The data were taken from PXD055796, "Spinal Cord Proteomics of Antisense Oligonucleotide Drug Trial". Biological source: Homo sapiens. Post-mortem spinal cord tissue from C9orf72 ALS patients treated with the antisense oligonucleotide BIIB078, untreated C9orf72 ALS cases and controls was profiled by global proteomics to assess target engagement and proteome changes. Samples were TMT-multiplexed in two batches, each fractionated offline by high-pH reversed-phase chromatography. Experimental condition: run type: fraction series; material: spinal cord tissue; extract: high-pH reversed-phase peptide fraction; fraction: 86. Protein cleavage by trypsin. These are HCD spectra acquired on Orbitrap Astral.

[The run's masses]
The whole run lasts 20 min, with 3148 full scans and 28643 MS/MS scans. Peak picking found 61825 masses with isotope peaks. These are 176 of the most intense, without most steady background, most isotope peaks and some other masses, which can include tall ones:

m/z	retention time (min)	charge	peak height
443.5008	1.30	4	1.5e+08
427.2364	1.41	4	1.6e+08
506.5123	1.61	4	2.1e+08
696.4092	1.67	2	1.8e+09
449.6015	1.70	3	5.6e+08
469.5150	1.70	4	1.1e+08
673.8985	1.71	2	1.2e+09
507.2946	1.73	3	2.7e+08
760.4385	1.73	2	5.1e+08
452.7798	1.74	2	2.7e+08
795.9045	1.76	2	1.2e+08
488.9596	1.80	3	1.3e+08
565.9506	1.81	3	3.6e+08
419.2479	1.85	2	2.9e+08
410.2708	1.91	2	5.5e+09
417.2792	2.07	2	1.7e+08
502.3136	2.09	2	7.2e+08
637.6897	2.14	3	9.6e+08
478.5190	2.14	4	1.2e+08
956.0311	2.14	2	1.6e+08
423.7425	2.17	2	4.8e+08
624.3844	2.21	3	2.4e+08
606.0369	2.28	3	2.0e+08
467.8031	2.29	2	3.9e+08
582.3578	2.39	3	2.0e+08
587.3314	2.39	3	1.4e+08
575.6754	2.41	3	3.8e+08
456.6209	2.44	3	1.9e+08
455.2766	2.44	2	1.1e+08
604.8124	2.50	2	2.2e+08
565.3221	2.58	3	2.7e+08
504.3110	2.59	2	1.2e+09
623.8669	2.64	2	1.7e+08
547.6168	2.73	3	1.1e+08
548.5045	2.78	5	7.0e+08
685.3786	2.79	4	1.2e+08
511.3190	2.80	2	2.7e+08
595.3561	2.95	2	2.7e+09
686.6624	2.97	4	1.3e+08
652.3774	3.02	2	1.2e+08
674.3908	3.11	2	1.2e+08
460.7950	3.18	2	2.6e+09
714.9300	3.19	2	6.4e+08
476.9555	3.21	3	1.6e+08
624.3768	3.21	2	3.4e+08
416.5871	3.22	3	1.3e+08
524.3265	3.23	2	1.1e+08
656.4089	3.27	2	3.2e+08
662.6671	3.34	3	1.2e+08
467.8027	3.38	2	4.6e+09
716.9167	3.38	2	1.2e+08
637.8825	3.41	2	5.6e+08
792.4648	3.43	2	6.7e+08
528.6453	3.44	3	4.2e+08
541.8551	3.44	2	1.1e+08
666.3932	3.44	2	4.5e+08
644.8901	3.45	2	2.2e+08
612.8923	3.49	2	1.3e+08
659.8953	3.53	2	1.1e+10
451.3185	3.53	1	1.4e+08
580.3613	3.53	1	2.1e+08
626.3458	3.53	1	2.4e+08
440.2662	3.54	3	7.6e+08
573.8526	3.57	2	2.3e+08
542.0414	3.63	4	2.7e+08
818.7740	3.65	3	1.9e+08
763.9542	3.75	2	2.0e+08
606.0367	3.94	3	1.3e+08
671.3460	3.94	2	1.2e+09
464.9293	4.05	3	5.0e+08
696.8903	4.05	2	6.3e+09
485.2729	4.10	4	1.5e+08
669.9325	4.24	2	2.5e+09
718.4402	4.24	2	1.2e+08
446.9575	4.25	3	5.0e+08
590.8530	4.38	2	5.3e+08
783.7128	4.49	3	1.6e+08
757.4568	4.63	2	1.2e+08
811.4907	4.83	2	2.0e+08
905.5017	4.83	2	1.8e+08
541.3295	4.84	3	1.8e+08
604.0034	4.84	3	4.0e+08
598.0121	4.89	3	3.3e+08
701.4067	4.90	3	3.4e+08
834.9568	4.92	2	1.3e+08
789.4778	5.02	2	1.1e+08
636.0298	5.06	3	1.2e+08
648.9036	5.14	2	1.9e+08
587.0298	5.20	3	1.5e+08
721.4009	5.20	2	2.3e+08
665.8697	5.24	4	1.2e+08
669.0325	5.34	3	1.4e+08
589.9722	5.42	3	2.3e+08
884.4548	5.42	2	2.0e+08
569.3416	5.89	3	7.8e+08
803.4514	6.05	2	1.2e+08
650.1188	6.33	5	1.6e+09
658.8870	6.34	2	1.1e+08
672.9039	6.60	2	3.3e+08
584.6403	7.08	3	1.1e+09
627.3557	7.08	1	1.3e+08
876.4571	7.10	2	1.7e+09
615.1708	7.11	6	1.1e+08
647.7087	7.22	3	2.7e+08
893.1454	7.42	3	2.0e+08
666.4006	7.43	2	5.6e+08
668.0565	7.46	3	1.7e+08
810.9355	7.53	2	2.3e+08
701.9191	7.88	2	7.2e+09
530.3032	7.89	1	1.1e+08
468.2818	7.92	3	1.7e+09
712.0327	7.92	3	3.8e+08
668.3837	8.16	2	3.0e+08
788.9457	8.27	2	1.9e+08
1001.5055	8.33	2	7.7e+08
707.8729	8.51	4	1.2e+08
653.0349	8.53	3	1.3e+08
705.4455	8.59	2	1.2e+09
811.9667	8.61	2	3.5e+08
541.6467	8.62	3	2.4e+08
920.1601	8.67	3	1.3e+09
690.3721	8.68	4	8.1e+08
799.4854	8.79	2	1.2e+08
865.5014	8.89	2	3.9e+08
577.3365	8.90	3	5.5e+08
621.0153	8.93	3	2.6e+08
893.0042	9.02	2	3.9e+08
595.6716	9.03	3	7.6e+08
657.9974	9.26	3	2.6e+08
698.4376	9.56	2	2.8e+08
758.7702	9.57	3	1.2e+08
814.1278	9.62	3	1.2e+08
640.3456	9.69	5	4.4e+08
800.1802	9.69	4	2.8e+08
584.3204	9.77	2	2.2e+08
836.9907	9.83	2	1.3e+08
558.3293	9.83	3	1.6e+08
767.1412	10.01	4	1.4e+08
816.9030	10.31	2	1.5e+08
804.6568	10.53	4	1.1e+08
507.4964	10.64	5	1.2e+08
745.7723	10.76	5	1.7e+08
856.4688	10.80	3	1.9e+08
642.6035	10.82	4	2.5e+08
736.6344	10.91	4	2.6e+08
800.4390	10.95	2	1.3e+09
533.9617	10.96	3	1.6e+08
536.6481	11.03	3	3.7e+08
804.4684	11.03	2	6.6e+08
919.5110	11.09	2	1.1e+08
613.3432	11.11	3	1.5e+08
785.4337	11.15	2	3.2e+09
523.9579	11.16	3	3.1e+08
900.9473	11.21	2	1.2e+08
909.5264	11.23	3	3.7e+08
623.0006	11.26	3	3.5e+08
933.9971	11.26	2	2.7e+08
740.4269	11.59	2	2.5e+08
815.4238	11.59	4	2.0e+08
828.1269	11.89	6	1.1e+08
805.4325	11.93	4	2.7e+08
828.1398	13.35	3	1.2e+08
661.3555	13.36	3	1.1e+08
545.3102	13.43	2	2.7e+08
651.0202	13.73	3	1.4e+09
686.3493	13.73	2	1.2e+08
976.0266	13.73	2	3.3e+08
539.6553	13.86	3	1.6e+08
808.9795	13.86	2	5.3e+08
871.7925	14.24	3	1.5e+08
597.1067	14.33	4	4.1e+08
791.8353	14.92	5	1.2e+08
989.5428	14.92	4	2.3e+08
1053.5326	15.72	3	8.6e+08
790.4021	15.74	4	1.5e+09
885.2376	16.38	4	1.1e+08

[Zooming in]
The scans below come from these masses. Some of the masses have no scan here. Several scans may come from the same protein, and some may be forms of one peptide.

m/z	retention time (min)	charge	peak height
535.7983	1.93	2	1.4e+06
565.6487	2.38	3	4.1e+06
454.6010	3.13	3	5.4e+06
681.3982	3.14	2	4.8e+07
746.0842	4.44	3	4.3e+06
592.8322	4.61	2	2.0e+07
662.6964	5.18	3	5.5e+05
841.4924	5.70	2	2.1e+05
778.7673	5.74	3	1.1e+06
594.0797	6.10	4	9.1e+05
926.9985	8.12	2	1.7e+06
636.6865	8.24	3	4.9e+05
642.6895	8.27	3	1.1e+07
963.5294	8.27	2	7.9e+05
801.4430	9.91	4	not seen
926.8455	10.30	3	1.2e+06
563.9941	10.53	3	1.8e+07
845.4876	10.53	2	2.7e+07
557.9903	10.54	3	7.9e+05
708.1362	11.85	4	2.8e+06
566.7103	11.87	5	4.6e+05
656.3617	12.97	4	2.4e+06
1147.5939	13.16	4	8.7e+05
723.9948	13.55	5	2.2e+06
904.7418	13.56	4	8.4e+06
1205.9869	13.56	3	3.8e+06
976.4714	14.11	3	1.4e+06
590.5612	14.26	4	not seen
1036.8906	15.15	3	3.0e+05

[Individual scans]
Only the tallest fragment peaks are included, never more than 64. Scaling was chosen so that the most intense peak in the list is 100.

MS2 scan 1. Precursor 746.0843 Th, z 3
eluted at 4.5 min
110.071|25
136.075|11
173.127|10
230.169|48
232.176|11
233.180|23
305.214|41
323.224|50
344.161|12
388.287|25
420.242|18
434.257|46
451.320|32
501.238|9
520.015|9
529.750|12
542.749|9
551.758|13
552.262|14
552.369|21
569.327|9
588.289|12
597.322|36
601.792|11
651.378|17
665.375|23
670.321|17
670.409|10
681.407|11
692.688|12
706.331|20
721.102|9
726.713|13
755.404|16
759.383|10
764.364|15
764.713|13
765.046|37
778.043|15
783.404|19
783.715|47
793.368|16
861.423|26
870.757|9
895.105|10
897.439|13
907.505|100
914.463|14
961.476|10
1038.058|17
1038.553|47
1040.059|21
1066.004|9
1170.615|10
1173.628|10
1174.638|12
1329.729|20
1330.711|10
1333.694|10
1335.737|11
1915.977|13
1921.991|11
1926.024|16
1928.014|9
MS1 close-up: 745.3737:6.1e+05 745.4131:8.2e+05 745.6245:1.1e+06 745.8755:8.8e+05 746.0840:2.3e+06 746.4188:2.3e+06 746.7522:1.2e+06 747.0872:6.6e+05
Fragment ions: 451.320 = y1 +K(tmtpro), 552.369 = y2 +T, 681.407 = y3 +E, 907.505 = y5 +PE, 670.409 = y6(2+) +K(tmtpro), 434.257 = b1 +(tmtpro)-E, 597.322 = b2 +Y, 783.404 = b3 +W, 897.439 = b4 +N, 1329.729 = b5 +K(tmtpro), 665.375 = b5(2+), 569.327 = a2, 755.404 = a3, 136.075 = immonium Y, 305.214 = cleaved tag
Top candidate: (tmtpro)-EYWNK(tmtpro)PEETK(tmtpro) (99%)

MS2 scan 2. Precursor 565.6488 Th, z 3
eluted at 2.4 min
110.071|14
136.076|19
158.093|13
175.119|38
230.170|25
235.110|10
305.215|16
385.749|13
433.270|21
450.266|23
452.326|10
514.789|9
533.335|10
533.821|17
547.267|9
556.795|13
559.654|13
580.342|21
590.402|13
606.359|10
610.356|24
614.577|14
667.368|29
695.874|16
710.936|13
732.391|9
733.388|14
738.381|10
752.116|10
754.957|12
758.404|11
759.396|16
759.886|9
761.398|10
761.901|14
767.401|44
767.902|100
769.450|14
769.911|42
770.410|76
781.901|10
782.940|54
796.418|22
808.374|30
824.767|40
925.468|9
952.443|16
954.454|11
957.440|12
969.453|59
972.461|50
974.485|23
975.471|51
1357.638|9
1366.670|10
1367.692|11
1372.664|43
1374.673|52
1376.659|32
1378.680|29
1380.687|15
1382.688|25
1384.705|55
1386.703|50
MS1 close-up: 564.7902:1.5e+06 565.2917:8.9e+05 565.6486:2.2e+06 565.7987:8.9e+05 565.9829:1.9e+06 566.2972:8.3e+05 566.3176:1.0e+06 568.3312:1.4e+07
Fragment ions: 175.119 = y1 +R, 385.749 = y3(2+) +YK(tmtpro), 450.266 = y4(2+) +E, 514.789 = y5(2+) +E, 433.270 = b2 +(tmtpro)-GA, 580.342 = b3 +F, 667.368 = b4 +S, 796.418 = b5 +E, 925.468 = b6 +E, 158.093 = y1-17, 590.402 = y2-17, 559.654 = p-18(3+), 136.076 = immonium Y, 305.215 = cleaved tag
Top candidate: (tmtpro)-GAFSEEYK(tmtpro)R (99%)

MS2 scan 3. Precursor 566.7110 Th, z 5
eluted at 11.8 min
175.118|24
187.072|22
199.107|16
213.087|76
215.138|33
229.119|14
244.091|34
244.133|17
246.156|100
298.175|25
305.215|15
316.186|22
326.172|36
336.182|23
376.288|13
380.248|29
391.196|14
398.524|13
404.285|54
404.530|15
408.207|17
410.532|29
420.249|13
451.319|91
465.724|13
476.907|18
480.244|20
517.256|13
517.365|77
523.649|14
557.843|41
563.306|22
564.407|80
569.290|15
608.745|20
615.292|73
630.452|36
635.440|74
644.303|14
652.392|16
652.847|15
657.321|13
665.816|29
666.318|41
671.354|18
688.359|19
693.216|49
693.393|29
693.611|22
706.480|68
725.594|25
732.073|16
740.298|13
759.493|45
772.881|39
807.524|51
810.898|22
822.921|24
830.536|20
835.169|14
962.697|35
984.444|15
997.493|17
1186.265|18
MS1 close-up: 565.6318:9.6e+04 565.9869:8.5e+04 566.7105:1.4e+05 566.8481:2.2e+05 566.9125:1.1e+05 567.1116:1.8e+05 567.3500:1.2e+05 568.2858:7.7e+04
Fragment ions: 175.118 = y1 +R, 246.156 = y2 +A, 671.354 = y6, 336.182 = y6(2+), 465.724 = y9(2+) +GSD, 615.292 = y12(2+) +PTT, 410.532 = y12(3+), 665.816 = y13(2+) +T, 772.881 = y15(2+) +TI, 404.285 = b1 +(tmtpro)-V, 517.365 = b2 +L, 630.452 = b3 +L, 759.493 = b4 +E, 830.536 = b5 +A, 376.288 = a1, 563.306 = p-17(5+), 244.091 = int GEG, 298.175 = int TIT-18, 316.186 = int TIT, 305.215 = cleaved tag, 666.318 = y13(2+) iso1
Top candidate: (tmtpro)-VLLEAGEGLVTITPTTGSDGRPDAR (99%)

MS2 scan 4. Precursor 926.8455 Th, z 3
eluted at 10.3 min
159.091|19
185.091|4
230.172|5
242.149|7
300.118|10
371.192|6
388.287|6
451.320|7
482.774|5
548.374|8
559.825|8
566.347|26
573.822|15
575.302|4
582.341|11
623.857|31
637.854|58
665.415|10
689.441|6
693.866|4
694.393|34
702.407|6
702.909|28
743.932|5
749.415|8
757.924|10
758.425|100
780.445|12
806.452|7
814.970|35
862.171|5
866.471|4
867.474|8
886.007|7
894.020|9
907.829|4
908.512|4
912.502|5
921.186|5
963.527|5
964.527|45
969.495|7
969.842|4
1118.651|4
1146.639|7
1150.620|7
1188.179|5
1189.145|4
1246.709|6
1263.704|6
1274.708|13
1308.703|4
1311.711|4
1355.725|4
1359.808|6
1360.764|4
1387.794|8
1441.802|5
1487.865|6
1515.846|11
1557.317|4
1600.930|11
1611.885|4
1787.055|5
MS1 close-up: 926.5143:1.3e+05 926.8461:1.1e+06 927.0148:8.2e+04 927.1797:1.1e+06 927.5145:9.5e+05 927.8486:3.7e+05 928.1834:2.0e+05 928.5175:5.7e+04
Fragment ions: 451.320 = y1 +K(tmtpro), 566.347 = y2 +D, 665.415 = y3 +V, 780.445 = y4 +D, 867.474 = y5 +S, 964.527 = y6 +P, 482.774 = y6(2+), 1150.620 = y7 +W, 1263.704 = y8 +L, 1146.639 = b7, 573.822 = b7(2+), 1274.708 = b8 +Q, 637.854 = b8(2+), 1387.794 = b9 +L, 694.393 = b9(2+), 1515.846 = b10 +Q, 758.425 = b10(2+), 814.970 = b11(2+) +L, 749.415 = b10-18(2+), 1611.885 = b11-17, 806.452 = b11-17(2+), 1118.651 = a7, 1246.709 = a8, 921.186 = p-17(3+), 185.091 = int PS, 242.149 = int QL, 300.118 = int PSD, 159.091 = immonium W
Top candidate: (tmtpro)-RVELSEQQLQLWPSDVDK(tmtpro) (99%)

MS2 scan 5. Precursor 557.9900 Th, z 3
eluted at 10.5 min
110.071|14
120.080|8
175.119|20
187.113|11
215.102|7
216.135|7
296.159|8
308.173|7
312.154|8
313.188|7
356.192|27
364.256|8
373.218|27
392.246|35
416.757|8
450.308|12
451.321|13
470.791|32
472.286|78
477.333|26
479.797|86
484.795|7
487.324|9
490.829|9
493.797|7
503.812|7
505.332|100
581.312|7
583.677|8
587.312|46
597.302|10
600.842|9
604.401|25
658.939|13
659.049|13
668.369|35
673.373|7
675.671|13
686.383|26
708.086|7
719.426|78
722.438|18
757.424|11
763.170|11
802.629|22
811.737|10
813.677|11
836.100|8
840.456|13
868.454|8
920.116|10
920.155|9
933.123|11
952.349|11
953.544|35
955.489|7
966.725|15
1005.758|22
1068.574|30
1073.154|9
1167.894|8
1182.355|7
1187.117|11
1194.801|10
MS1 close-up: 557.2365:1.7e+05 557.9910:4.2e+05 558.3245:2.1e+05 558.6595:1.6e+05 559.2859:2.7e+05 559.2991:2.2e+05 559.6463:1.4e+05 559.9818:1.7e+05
Fragment ions: 175.119 = y1 +R, 373.218 = y3 +PT, 187.113 = y3(2+), 472.286 = y4 +V, 587.312 = y5 +D, 686.383 = y6 +V, 757.424 = y7 +A, 840.456 = y8 +T(-h2o), 953.544 = y9 +L, 1068.574 = y10 +D, 392.246 = b1 +(tmtpro)-S, 505.332 = b2 +L, 604.401 = b3 +V, 719.426 = b4 +D, 356.192 = y3-17, 668.369 = y6-18, 487.324 = b2-18, 364.256 = a1, 477.333 = a2, 215.102 = int VD, 312.154 = int DLT(-h2o)
Top candidate: (tmtpro)-SLVDLT(-h2o)AVDVPTR (90%)

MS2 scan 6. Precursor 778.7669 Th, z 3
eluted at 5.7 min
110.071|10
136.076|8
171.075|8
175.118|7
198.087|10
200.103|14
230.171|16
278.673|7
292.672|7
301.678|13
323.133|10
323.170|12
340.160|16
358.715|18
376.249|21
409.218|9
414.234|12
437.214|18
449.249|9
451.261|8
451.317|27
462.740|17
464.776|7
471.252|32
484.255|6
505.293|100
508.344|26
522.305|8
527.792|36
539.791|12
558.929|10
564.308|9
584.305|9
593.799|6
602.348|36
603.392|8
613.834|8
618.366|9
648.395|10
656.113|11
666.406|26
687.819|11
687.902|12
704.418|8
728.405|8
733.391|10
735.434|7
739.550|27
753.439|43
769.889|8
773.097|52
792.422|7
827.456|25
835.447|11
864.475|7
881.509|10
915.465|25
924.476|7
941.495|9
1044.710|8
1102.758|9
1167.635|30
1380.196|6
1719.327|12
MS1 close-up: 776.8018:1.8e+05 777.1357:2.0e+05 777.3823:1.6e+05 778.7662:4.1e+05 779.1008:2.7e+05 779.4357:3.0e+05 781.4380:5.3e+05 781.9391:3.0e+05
Fragment ions: 451.317 = y1 +K(tmtpro), 508.344 = y2 +G, 666.406 = y4 +GT, 753.439 = y5 +S, 881.509 = y6 +Q, 1167.635 = y9 +AQS, 376.249 = b1 +(tmtpro)-A, 505.293 = b2 +E, 602.348 = b3 +P, 827.456 = b5 +PQ, 941.495 = b6 +N, 648.395 = y4-18, 735.434 = y5-18, 864.475 = y6-17, 539.791 = y8-18(2+), 924.476 = b6-17, 773.097 = p-17(3+), 200.103 = int AQ, 323.170 = int PPQ, 340.160 = int PQN, 437.214 = int PPQN
Top candidate: (tmtpro)-AEPPQNLIAQSQSGTGK(tmtpro) (99%)

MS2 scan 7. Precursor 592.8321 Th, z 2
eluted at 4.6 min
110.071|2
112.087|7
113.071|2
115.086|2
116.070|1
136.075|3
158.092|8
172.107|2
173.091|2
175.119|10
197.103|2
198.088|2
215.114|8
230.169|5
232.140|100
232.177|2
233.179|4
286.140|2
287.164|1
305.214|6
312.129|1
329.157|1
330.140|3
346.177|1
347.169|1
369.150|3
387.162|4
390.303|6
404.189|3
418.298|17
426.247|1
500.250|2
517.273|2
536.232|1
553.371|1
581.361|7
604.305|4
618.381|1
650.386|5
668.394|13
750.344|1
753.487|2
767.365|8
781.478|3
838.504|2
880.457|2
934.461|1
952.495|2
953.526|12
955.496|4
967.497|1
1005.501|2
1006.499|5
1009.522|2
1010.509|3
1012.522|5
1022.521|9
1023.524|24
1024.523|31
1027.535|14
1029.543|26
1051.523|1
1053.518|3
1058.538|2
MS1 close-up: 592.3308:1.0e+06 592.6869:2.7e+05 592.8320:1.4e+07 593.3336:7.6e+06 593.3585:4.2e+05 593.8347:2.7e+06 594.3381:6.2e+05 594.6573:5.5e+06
Fragment ions: 175.119 = y1 +R, 232.140 = y2 +G, 347.169 = y3 +N(deam), 404.189 = y4 +G, 517.273 = y5 +L, 604.305 = y6 +S, 767.365 = y7 +Y, 418.298 = b1 +(tmtpro)-L, 581.361 = b2 +Y, 668.394 = b3 +S, 781.478 = b4 +L, 838.504 = b5 +G, 953.526 = b6 +N(deam), 158.092 = y1-17, 215.114 = y2-17, 329.157 = y3-18, 330.140 = y3-17, 387.162 = y4-17, 500.250 = y5-17, 750.344 = y7-17, 650.386 = b3-18, 390.303 = a1, 553.371 = a2, 753.487 = a4, 286.140 = int LGN(deam), 112.087 = immonium R-17, 136.075 = immonium Y, 305.214 = cleaved tag
Top candidate: (tmtpro)-LYSLGN(deam)GR (99%)

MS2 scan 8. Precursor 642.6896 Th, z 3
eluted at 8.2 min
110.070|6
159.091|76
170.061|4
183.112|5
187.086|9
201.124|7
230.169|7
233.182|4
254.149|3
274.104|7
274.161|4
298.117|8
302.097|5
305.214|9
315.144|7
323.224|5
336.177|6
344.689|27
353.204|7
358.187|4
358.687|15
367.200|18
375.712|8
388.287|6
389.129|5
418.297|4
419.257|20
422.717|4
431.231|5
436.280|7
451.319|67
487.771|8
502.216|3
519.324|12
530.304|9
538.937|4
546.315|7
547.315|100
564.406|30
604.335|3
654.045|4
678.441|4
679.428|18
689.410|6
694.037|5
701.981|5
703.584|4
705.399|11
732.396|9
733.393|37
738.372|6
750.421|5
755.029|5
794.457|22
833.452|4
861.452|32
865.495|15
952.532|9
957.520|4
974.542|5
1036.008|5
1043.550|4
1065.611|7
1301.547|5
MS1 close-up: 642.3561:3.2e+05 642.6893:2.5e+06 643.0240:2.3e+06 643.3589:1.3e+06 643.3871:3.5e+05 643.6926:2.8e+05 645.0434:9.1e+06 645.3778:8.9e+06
Fragment ions: 451.319 = y1 +K(tmtpro), 564.406 = y2 +L, 679.428 = y3 +D, 794.457 = y4 +D, 865.495 = y5 +A, 952.532 = y6 +S, 1065.611 = y7 +L, 419.257 = b1 +(tmtpro)-N, 547.315 = b2 +Q, 733.393 = b3 +W, 861.452 = b4 +Q, 974.542 = b5 +L, 957.520 = b5-17, 1043.550 = b6-18, 519.324 = a2, 705.399 = a3, 183.112 = int LS-18, 201.124 = int LS, 274.104 = int SAD, 302.097 = int ADD, 315.144 = int QW, 389.129 = int SADD, 159.091 = immonium W, 305.214 = cleaved tag
Top candidate: (tmtpro)-NQWQLSADDLK(tmtpro) (99%)

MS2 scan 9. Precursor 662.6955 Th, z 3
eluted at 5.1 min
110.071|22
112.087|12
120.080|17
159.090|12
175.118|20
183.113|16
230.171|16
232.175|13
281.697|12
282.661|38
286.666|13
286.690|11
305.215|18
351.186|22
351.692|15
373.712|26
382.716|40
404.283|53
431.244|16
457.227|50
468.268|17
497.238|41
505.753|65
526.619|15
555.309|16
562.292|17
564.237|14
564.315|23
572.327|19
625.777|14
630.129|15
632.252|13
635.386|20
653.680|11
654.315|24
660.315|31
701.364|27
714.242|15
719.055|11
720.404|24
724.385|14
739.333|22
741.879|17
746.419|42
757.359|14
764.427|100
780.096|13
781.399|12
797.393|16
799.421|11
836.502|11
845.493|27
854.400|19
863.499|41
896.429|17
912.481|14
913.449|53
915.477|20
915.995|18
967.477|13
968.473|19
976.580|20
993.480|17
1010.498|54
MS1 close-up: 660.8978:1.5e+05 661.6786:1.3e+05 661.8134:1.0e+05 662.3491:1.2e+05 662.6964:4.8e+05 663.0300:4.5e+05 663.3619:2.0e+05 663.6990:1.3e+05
Fragment ions: 175.118 = y1 +R, 572.327 = y5, 286.666 = y5(2+), 701.364 = y6 +E, 351.186 = y6(2+), 913.449 = y8 +PD, 457.227 = y8(2+), 1010.498 = y9 +P, 505.753 = y9(2+), 562.292 = y10(2+) +L, 404.283 = b1 +(tmtpro)-V, 564.315 = b2 +C(cam), 764.427 = b4 +VT, 863.499 = b5 +V, 976.580 = b6 +L, 468.268 = y4-17, 555.309 = y5-17, 896.429 = y8-17, 993.480 = y9-17, 497.238 = y9-17(2+), 746.419 = b4-18, 845.493 = b5-18, 635.386 = a3, 112.087 = immonium R-17, 305.215 = cleaved tag
Top candidate: (tmtpro)-VC(cam)VTVLPPDESGRPR (99%)

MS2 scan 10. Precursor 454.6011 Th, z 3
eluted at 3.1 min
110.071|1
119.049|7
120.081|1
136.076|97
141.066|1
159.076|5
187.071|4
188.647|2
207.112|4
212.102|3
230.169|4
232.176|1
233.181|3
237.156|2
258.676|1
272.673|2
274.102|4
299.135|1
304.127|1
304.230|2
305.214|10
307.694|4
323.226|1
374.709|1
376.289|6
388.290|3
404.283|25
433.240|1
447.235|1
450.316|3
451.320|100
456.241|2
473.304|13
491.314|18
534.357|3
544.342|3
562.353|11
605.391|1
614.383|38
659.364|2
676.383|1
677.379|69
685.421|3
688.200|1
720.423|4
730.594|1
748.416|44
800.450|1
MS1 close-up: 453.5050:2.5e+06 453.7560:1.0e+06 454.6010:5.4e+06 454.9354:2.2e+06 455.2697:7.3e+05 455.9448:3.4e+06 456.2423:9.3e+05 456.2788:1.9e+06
Fragment ions: 451.320 = y1 +K(tmtpro), 614.383 = y2 +Y, 307.694 = y2(2+), 685.421 = y3 +A, 800.450 = y4 +D, 404.283 = b1 +(tmtpro)-V, 491.314 = b2 +S, 562.353 = b3 +A, 677.379 = b4 +D, 748.416 = b5 +A, 473.304 = b2-18, 544.342 = b3-18, 659.364 = b4-18, 376.289 = a1, 534.357 = a3, 720.423 = a5, 141.066 = int SA-18, 159.076 = int SA, 187.071 = int AD, 274.102 = int SAD, 136.076 = immonium Y, 305.214 = cleaved tag
Top candidate: (tmtpro)-VSADAYK(tmtpro) (99%)

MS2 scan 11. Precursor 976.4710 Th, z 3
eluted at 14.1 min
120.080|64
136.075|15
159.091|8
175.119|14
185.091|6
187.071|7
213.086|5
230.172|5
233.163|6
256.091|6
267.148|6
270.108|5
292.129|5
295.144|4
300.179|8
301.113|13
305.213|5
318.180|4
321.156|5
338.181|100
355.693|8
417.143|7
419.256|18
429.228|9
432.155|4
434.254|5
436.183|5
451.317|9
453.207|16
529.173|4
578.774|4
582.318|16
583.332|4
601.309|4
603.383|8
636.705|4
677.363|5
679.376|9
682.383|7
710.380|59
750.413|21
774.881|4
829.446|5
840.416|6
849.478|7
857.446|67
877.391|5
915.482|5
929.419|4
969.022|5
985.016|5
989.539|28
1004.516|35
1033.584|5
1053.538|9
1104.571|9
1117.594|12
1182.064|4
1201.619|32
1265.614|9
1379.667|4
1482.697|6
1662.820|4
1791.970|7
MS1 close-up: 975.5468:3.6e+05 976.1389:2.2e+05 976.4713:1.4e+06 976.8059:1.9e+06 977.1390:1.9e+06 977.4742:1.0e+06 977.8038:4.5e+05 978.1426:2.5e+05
Fragment ions: 175.119 = y1 +R, 338.181 = y2 +Y, 453.207 = y3 +D, 679.376 = y5 +LL, 750.413 = y6 +A, 849.478 = y7 +V, 1053.538 = y9 +GM(ox), 1265.614 = y11 +PD, 1379.667 = y12 +N, 877.391 = y15(2+) +ENM, 419.256 = b1 +(tmtpro)-N, 582.318 = b2 +Y, 710.380 = b3 +Q, 857.446 = b4 +F, 1004.516 = b5 +F, 1117.594 = b6 +I, 321.156 = y2-17, 436.183 = y3-17, 989.539 = y9-64, 1104.571 = y10-64, 1201.619 = y11-64, 840.416 = b4-17, 682.383 = a3, 829.446 = a4, 185.091 = int PD-28, 187.071 = int GE, 213.086 = int PD, 267.148 = int FF-28, 270.108 = int PDG, 292.129 = int YQ, 295.144 = int FF, 301.113 = int GEN, 318.180 = int FIG, 417.143 = int PDGM(ox), 432.155 = int GENM, 120.080 = immonium F, 136.075 = immonium Y, 305.213 = cleaved tag
Top candidate: (tmtpro)-NYQFFIGENMNPDGM(ox)VALLDYR (99%)

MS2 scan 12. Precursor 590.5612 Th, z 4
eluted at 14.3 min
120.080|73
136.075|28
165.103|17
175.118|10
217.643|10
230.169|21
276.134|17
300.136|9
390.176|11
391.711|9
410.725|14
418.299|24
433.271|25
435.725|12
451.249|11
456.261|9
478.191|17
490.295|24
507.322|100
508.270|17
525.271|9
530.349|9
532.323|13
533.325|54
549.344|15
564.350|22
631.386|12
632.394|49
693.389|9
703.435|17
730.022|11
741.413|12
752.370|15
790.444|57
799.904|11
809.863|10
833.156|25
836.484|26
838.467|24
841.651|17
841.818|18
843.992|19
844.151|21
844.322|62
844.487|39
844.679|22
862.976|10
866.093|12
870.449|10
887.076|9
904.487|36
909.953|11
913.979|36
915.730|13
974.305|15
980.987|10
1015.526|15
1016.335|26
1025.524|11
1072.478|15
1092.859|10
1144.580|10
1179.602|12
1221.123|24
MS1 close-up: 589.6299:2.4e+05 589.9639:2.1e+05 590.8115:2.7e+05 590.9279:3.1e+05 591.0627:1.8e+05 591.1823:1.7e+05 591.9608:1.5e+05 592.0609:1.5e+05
Fragment ions: 175.118 = y1 +R, 564.350 = y4 +LYI, 693.389 = y5 +E, 790.444 = y6 +P, 904.487 = y7 +N, 418.299 = b1 +(tmtpro)-L, 533.325 = b2 +D, 632.394 = b3 +V, 703.435 = b4 +A, 390.176 = int FQN, 478.191 = int TDNF, 120.080 = immonium F, 136.075 = immonium Y
Top candidate: (tmtpro)-LDVATDNFFQNPELYIR (99%)

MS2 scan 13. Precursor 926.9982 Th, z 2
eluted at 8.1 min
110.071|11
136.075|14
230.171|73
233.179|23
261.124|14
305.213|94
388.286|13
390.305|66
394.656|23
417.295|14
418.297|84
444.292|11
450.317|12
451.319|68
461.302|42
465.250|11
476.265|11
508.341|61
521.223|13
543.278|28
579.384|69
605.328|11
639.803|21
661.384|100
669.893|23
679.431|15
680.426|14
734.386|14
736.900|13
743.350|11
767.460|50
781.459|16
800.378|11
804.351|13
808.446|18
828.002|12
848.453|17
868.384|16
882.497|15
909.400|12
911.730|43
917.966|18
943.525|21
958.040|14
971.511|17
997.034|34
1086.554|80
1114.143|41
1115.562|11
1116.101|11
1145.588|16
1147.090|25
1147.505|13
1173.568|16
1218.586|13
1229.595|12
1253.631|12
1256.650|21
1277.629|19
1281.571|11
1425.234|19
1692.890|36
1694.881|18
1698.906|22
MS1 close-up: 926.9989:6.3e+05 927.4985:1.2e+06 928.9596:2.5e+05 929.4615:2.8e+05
Fragment ions: 451.319 = y1 +K(tmtpro), 508.341 = y2 +G, 579.384 = y3 +A, 680.426 = y4 +T, 767.460 = y5 +S, 882.497 = y6 +D, 418.297 = b1 +(tmtpro)-L, 661.384 = b3 +QD, 808.446 = b4 +F, 971.511 = b5 +Y, 1086.554 = b6 +D, 1173.568 = b7 +S, 390.305 = a1, 943.525 = a5, 136.075 = immonium Y, 305.213 = cleaved tag
Top candidate: (tmtpro)-LQDFYDSTAGK(tmtpro) (99%)

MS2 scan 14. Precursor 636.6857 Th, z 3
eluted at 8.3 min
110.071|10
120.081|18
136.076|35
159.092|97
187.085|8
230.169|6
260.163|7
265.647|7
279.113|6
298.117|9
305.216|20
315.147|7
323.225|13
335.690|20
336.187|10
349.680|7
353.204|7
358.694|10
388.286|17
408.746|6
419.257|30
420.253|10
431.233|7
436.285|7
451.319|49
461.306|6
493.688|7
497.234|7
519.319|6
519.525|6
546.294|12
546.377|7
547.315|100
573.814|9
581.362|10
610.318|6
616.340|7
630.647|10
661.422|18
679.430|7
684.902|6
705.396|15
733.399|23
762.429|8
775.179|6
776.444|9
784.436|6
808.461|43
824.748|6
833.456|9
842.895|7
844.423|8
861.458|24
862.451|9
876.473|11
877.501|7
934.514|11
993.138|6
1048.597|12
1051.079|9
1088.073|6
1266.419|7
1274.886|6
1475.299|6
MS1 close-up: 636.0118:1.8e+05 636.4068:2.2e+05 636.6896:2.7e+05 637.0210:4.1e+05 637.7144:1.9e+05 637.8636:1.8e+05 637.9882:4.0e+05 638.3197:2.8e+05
Fragment ions: 451.319 = y1 +K(tmtpro), 661.422 = y3 +D(-h2o)L, 776.444 = y4 +D, 934.514 = y6 +SA, 419.257 = b1 +(tmtpro)-N, 547.315 = b2 +Q, 733.399 = b3 +W, 861.458 = b4 +Q, 844.423 = b4-17, 519.319 = a2, 705.396 = a3, 833.456 = a4, 315.147 = int QW, 159.092 = immonium W, 305.216 = cleaved tag
Top candidate: (tmtpro)-NQWQLSADD(-h2o)LK(tmtpro) (40%); or (tmtpro)-NQWQLSAD(-h2o)DLK(tmtpro) (40%); or (tmtpro)-NQWQLS(-h2o)ADDLK(tmtpro) (10%)
The doubt is over which residue is modified.

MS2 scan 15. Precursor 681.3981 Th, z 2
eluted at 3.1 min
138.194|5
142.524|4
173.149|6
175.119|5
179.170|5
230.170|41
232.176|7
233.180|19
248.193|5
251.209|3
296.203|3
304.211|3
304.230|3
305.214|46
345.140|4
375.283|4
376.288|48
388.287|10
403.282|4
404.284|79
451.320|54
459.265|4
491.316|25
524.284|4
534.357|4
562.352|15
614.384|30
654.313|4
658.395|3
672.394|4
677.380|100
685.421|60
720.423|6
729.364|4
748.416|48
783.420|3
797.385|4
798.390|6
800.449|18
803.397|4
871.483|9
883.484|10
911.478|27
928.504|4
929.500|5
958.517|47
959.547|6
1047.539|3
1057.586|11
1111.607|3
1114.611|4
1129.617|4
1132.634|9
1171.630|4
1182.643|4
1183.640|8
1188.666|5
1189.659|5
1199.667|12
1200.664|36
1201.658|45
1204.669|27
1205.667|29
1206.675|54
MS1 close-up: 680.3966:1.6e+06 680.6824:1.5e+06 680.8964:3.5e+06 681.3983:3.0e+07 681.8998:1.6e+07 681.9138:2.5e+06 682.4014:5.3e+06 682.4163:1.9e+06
Same neutral mass as scan 10, in a different charge state and at about the same time. The peaks in common include that scan's b2, b3, b4, b5, y1, y2, y3 and y4.
Fragment ions: 451.320 = y1 +K(tmtpro), 614.384 = y2 +Y, 685.421 = y3 +A, 800.449 = y4 +D, 871.483 = y5 +A, 958.517 = y6 +S, 404.284 = b1 +(tmtpro)-V, 491.316 = b2 +S, 562.352 = b3 +A, 677.380 = b4 +D, 748.416 = b5 +A, 911.478 = b6 +Y, 783.420 = y4-17, 376.288 = a1, 534.357 = a3, 720.423 = a5, 883.484 = a6, 672.394 = p-18(2+), 345.140 = int SADA, 305.214 = cleaved tag
Top candidate: (tmtpro)-VSADAYK(tmtpro) (99%)

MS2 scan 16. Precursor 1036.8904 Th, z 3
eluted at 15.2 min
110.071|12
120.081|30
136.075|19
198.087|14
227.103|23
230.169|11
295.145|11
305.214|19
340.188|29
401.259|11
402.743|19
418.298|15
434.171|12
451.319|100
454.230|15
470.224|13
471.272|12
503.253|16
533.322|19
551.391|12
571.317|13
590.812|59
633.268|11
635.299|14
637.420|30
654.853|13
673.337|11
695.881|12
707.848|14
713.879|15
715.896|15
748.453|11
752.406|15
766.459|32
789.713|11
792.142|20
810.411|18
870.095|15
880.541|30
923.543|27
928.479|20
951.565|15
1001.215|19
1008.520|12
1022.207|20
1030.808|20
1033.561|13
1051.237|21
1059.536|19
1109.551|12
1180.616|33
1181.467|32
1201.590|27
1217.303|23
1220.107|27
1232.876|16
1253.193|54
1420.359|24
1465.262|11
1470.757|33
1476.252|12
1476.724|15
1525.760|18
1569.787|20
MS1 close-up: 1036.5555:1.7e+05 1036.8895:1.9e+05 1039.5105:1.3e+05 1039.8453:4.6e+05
Fragment ions: 451.319 = y1 +K(tmtpro), 637.420 = y3 +SV, 766.459 = y4 +E, 418.298 = b1 +(tmtpro)-L, 533.322 = b2 +D, 1180.616 = b8, 1569.787 = b11 +FQN, 748.453 = y4-18, 340.188 = int PEL, 454.230 = int NPEL, 503.253 = int PELY, 120.081 = immonium F, 136.075 = immonium Y, 305.214 = cleaved tag
Top candidate: (tmtpro)-LDVATDNFFQNPELYIRESVK(tmtpro) with an M+2 precursor (35%); or (tmtpro)-LDVATDNFFQ(deam)NPELYIRESVK(tmtpro) with an M+1 precursor (25%); or (tmtpro)-LDVATDNFFQN(deam)PELYIRESVK(tmtpro) with an M+1 precursor (25%)
Either deamidation, or the instrument picked a heavier isotope.

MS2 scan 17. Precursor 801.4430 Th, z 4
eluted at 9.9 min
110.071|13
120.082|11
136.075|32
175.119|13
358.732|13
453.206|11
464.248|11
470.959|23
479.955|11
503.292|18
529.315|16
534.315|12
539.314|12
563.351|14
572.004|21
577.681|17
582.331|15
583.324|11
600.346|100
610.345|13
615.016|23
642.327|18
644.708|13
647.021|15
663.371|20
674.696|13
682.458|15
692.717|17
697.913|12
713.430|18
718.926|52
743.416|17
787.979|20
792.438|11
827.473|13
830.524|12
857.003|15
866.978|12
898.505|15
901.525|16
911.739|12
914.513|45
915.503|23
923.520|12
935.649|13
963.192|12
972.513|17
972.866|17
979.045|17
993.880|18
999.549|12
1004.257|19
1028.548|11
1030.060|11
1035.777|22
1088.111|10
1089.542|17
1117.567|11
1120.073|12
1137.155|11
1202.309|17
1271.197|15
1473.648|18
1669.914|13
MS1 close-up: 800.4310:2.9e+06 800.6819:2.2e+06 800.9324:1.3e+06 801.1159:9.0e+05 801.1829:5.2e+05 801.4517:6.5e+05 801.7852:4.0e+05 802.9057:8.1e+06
Fragment ions: none
Top candidate: none found

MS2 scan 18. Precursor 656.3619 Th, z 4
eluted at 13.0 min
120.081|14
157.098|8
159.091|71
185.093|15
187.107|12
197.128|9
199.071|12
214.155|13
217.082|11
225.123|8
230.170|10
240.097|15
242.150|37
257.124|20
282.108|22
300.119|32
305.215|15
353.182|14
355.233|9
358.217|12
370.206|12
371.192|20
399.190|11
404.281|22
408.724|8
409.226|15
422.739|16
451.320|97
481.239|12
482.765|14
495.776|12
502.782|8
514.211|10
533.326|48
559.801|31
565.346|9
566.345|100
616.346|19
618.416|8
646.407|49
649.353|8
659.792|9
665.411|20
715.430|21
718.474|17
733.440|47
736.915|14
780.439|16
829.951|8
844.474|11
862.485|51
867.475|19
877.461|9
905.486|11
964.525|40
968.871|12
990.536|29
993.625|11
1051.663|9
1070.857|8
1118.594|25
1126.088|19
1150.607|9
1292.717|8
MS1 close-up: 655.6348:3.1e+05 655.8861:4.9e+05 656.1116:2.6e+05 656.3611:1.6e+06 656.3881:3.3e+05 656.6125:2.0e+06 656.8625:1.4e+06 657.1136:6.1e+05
Against scan 4, this peptide measures about 156.10 Da lighter. Recurring here: that scan's y1, y2, y3, y4, y5, y6, y6(2+) and y7. Shifted by that mass: scan 4's b7 to 990.536 (b6 here), b8 to 1118.594 (b7 here).
Fragment ions: 451.320 = y1 +K(tmtpro), 566.345 = y2 +D, 665.411 = y3 +V, 780.439 = y4 +D, 867.475 = y5 +S, 964.525 = y6 +P, 482.765 = y6(2+), 1150.607 = y7 +W, 404.281 = b1 +(tmtpro)-V, 533.326 = b2 +E, 646.407 = b3 +L, 733.440 = b4 +S, 862.485 = b5 +E, 990.536 = b6 +Q, 1118.594 = b7 +Q, 715.430 = b4-18, 844.474 = b5-18, 618.416 = a3, 157.098 = int PS-28, 185.093 = int PS, 199.071 = int SE-18, 214.155 = int QL-28, 217.082 = int SE, 242.150 = int QL, 257.124 = int QQ, 282.108 = int PSD-18, 300.119 = int PSD, 355.233 = int LQL, 370.206 = int QQL, 399.190 = int PSDV, 514.211 = int PSDVD, 159.091 = immonium W, 305.215 = cleaved tag
Top candidate: (tmtpro)-VELSEQQLQLWPSDVDK(tmtpro) (99%)

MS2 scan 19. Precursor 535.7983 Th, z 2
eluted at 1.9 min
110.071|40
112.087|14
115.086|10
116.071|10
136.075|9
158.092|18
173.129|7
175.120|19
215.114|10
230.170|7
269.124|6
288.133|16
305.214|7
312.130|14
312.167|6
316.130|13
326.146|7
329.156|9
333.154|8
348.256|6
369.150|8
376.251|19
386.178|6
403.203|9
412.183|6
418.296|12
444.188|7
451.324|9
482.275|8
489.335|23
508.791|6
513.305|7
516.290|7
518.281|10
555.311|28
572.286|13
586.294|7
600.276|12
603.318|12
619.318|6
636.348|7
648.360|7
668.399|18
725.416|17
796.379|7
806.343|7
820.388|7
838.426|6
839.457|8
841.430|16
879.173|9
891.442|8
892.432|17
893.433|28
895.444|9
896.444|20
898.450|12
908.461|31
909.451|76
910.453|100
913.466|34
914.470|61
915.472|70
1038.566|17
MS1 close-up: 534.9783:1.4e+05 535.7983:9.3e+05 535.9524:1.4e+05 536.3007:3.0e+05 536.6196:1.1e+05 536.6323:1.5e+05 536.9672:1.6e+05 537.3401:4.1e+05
Against scan 7, the neutral mass is about 114.07 Da lighter. The peaks in common include that scan's y1. Moved by the same mass: scan 7's b6 to 839.457 (b5 here), y5 to 403.203 (y4 here).
Fragment ions: 175.120 = y1 +R, 403.203 = y4 +GNG, 516.290 = y5 +L, 603.318 = y6 +S, 555.311 = b2 +(tmtpro)-YS, 668.399 = b3 +L, 725.416 = b4 +G, 839.457 = b5 +N, 158.092 = y1-17, 215.114 = y2-17, 329.156 = y3-17, 386.178 = y4-17, 586.294 = y6-17, 112.087 = immonium R-17, 136.075 = immonium Y, 305.214 = cleaved tag
Top candidate: (tmtpro)-YSLGNGR (99%)

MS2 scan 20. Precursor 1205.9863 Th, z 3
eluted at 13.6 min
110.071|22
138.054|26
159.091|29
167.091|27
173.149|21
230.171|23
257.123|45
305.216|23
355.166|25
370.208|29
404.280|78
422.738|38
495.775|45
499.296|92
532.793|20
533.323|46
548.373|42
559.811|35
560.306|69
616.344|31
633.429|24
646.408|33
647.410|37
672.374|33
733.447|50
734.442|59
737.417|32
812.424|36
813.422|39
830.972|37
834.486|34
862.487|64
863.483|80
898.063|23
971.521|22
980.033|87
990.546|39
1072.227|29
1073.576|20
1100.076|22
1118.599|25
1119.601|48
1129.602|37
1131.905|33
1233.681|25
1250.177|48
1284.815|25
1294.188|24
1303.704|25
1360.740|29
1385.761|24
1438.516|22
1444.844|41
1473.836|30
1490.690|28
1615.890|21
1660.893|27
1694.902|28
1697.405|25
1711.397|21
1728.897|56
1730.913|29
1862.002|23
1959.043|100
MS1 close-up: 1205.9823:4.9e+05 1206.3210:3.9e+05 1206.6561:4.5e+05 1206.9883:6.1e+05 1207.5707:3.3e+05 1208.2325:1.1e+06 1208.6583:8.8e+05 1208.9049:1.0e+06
Relative to scan 18, the neutral mass is about 993.52 Da heavier. Recurring here: that scan's b1, b2, b3, b4, b5, b6 and b7. Shifted by that mass: scan 18's y1 to 1444.844 (y10 here).
Fragment ions: 499.296 = y4, 812.424 = y7 +PTD, 1444.844 = y10 +K(tmtpro)LS, 404.280 = b1 +(tmtpro)-V, 533.323 = b2 +E, 646.408 = b3 +L, 733.447 = b4 +S, 862.487 = b5 +E, 990.546 = b6 +Q, 1118.599 = b7 +Q, 1294.188 = b17-17(2+), 834.486 = a5, 370.208 = int QQL, 159.091 = immonium W, 305.216 = cleaved tag
Top candidate: (tmtpro)-VELSEQQLQLWPSDVDK(tmtpro)LSPTDNLPR (90%)

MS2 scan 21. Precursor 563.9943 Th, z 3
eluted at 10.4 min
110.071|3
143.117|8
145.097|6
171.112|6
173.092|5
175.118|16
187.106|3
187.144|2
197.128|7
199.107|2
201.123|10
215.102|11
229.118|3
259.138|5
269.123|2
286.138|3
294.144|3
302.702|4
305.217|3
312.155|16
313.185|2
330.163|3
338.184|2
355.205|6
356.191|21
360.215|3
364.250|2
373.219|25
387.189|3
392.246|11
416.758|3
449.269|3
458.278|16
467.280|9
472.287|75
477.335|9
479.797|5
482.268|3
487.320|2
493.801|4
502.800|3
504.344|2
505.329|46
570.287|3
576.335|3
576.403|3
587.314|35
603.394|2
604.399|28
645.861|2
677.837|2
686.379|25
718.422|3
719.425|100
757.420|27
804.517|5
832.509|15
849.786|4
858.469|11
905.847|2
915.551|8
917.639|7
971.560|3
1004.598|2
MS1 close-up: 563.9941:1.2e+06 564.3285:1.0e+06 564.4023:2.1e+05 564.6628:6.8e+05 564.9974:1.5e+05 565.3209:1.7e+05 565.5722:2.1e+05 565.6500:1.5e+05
Compared with scan 5, the neutral mass is about 18.01 Da heavier. Recurring here: scan 5's b3, b4, y1, y3, y4, y5, y6 and y7. Shifted by that mass: scan 5's y8 to 858.469, y9 to 971.560.
Fragment ions: 175.118 = y1 +R, 373.219 = y3 +PT, 472.287 = y4 +V, 587.314 = y5 +D, 686.379 = y6 +V, 757.420 = y7 +A, 858.469 = y8 +T, 971.560 = y9 +L, 392.246 = b1 +(tmtpro)-S, 505.329 = b2 +L, 604.399 = b3 +V, 719.425 = b4 +D, 832.509 = b5 +L, 1004.598 = b7 +TA, 259.138 = y2-17, 355.205 = y3-18, 356.191 = y3-17, 570.287 = y5-17, 487.320 = b2-18, 915.551 = b6-18, 364.250 = a1, 477.335 = a2, 576.403 = a3, 804.517 = a5, 143.117 = int AV-28, 145.097 = int TA-28, 171.112 = int AV, 173.092 = int TA, 187.106 = int VD-28, 197.128 = int VP, 199.107 = int PT, 201.123 = int DL-28, 215.102 = int VD, 229.118 = int DL, 286.138 = int AVD, 312.155 = int DVP, 330.163 = int DLT, 387.189 = int TAVD, 305.217 = cleaved tag
Top candidate: (tmtpro)-SLVDLTAVDVPTR (99%)

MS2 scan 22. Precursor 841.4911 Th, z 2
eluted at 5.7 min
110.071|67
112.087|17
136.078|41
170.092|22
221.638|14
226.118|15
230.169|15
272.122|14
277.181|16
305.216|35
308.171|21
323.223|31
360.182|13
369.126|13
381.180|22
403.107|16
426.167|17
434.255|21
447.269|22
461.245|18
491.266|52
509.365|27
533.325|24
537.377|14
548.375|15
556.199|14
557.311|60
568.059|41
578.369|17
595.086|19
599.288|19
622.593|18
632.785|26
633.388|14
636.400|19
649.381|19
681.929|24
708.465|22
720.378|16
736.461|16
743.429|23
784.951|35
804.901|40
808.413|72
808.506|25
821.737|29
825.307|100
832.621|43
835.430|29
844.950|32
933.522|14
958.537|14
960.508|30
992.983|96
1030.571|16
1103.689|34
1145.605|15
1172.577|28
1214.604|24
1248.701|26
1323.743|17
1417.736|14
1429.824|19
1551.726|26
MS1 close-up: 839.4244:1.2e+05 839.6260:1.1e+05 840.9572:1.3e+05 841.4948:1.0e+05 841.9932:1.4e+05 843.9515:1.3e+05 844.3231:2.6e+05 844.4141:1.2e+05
Fragment ions: none
Top candidate: none found

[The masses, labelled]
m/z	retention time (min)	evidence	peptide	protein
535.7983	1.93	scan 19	(tmtpro)-YSLGNGR	CNP
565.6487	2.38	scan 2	(tmtpro)-GAFSEEYK(tmtpro)R	CNP
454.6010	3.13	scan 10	(tmtpro)-VSADAYK(tmtpro)	CNP
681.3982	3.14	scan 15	(tmtpro)-VSADAYK(tmtpro)	CNP
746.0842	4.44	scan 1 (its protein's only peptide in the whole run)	(tmtpro)-EYWNK(tmtpro)PEETK(tmtpro)	ACSF3 (rests on one peptide)
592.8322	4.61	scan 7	(tmtpro)-LYSLGN(deam)GR	CNP
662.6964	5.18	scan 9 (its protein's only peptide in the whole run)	(tmtpro)-VC(cam)VTVLPPDESGRPR	SIPA1 (rests on one peptide)
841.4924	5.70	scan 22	unlabelled	-
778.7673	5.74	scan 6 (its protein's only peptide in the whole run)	(tmtpro)-AEPPQNLIAQSQSGTGK(tmtpro)	DDX19A (or a close relative) (rests on one peptide)
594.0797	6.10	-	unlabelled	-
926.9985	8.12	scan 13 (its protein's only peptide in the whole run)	(tmtpro)-LQDFYDSTAGK(tmtpro)	HDDC2 (rests on one peptide)
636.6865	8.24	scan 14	(tmtpro)-NQWQLSADD(-h2o)LK(tmtpro) (site uncertain)	CNP
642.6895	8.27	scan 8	(tmtpro)-NQWQLSADDLK(tmtpro)	CNP
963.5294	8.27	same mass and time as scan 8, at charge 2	(tmtpro)-NQWQLSADDLK(tmtpro)	CNP
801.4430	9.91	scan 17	unlabelled	-
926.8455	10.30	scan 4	(tmtpro)-RVELSEQQLQLWPSDVDK(tmtpro)	CNP
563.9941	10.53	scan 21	(tmtpro)-SLVDLTAVDVPTR	NDUFS3
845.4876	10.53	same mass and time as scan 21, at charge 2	(tmtpro)-SLVDLTAVDVPTR	NDUFS3
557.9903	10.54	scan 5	(tmtpro)-SLVDLT(-h2o)AVDVPTR	NDUFS3
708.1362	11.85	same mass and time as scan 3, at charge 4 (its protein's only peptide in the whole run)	(tmtpro)-VLLEAGEGLVTITPTTGSDGRPDAR	DPP3 (rests on one peptide)
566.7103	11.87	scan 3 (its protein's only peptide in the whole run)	(tmtpro)-VLLEAGEGLVTITPTTGSDGRPDAR	DPP3 (rests on one peptide)
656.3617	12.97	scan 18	(tmtpro)-VELSEQQLQLWPSDVDK(tmtpro)	CNP
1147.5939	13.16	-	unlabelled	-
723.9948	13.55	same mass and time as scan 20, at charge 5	(tmtpro)-VELSEQQLQLWPSDVDK(tmtpro)LSPTDNLPR	CNP
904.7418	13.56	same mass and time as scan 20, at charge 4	(tmtpro)-VELSEQQLQLWPSDVDK(tmtpro)LSPTDNLPR	CNP
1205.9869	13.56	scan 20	(tmtpro)-VELSEQQLQLWPSDVDK(tmtpro)LSPTDNLPR	CNP
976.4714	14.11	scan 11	(tmtpro)-NYQFFIGENMNPDGM(ox)VALLDYR	TPT1
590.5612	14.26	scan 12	(tmtpro)-LDVATDNFFQNPELYIR	DCUN1D1
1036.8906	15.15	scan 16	(tmtpro)-LDVATDNFFQNPELYIRESVK(tmtpro) with an M+2 precursor (uncertain)	DCUN1D1

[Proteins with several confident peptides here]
- Scans 2, 4, 7, 8, 10, 14, 15, 18, 19 and 20: 8 peptides of 2',3'-cyclic-nucleotide 3'-phosphodiesterase (CNP, P09543). These scans cover residues 81-87, 94-102, 165-175, 299-325 and 372-379 of its 421 residues.
- Scans 12 and 16: 2 peptides of DCN1-like protein 1 (DCUN1D1, Q96GG9). These scans cover residues 37-57 of its 259 residues.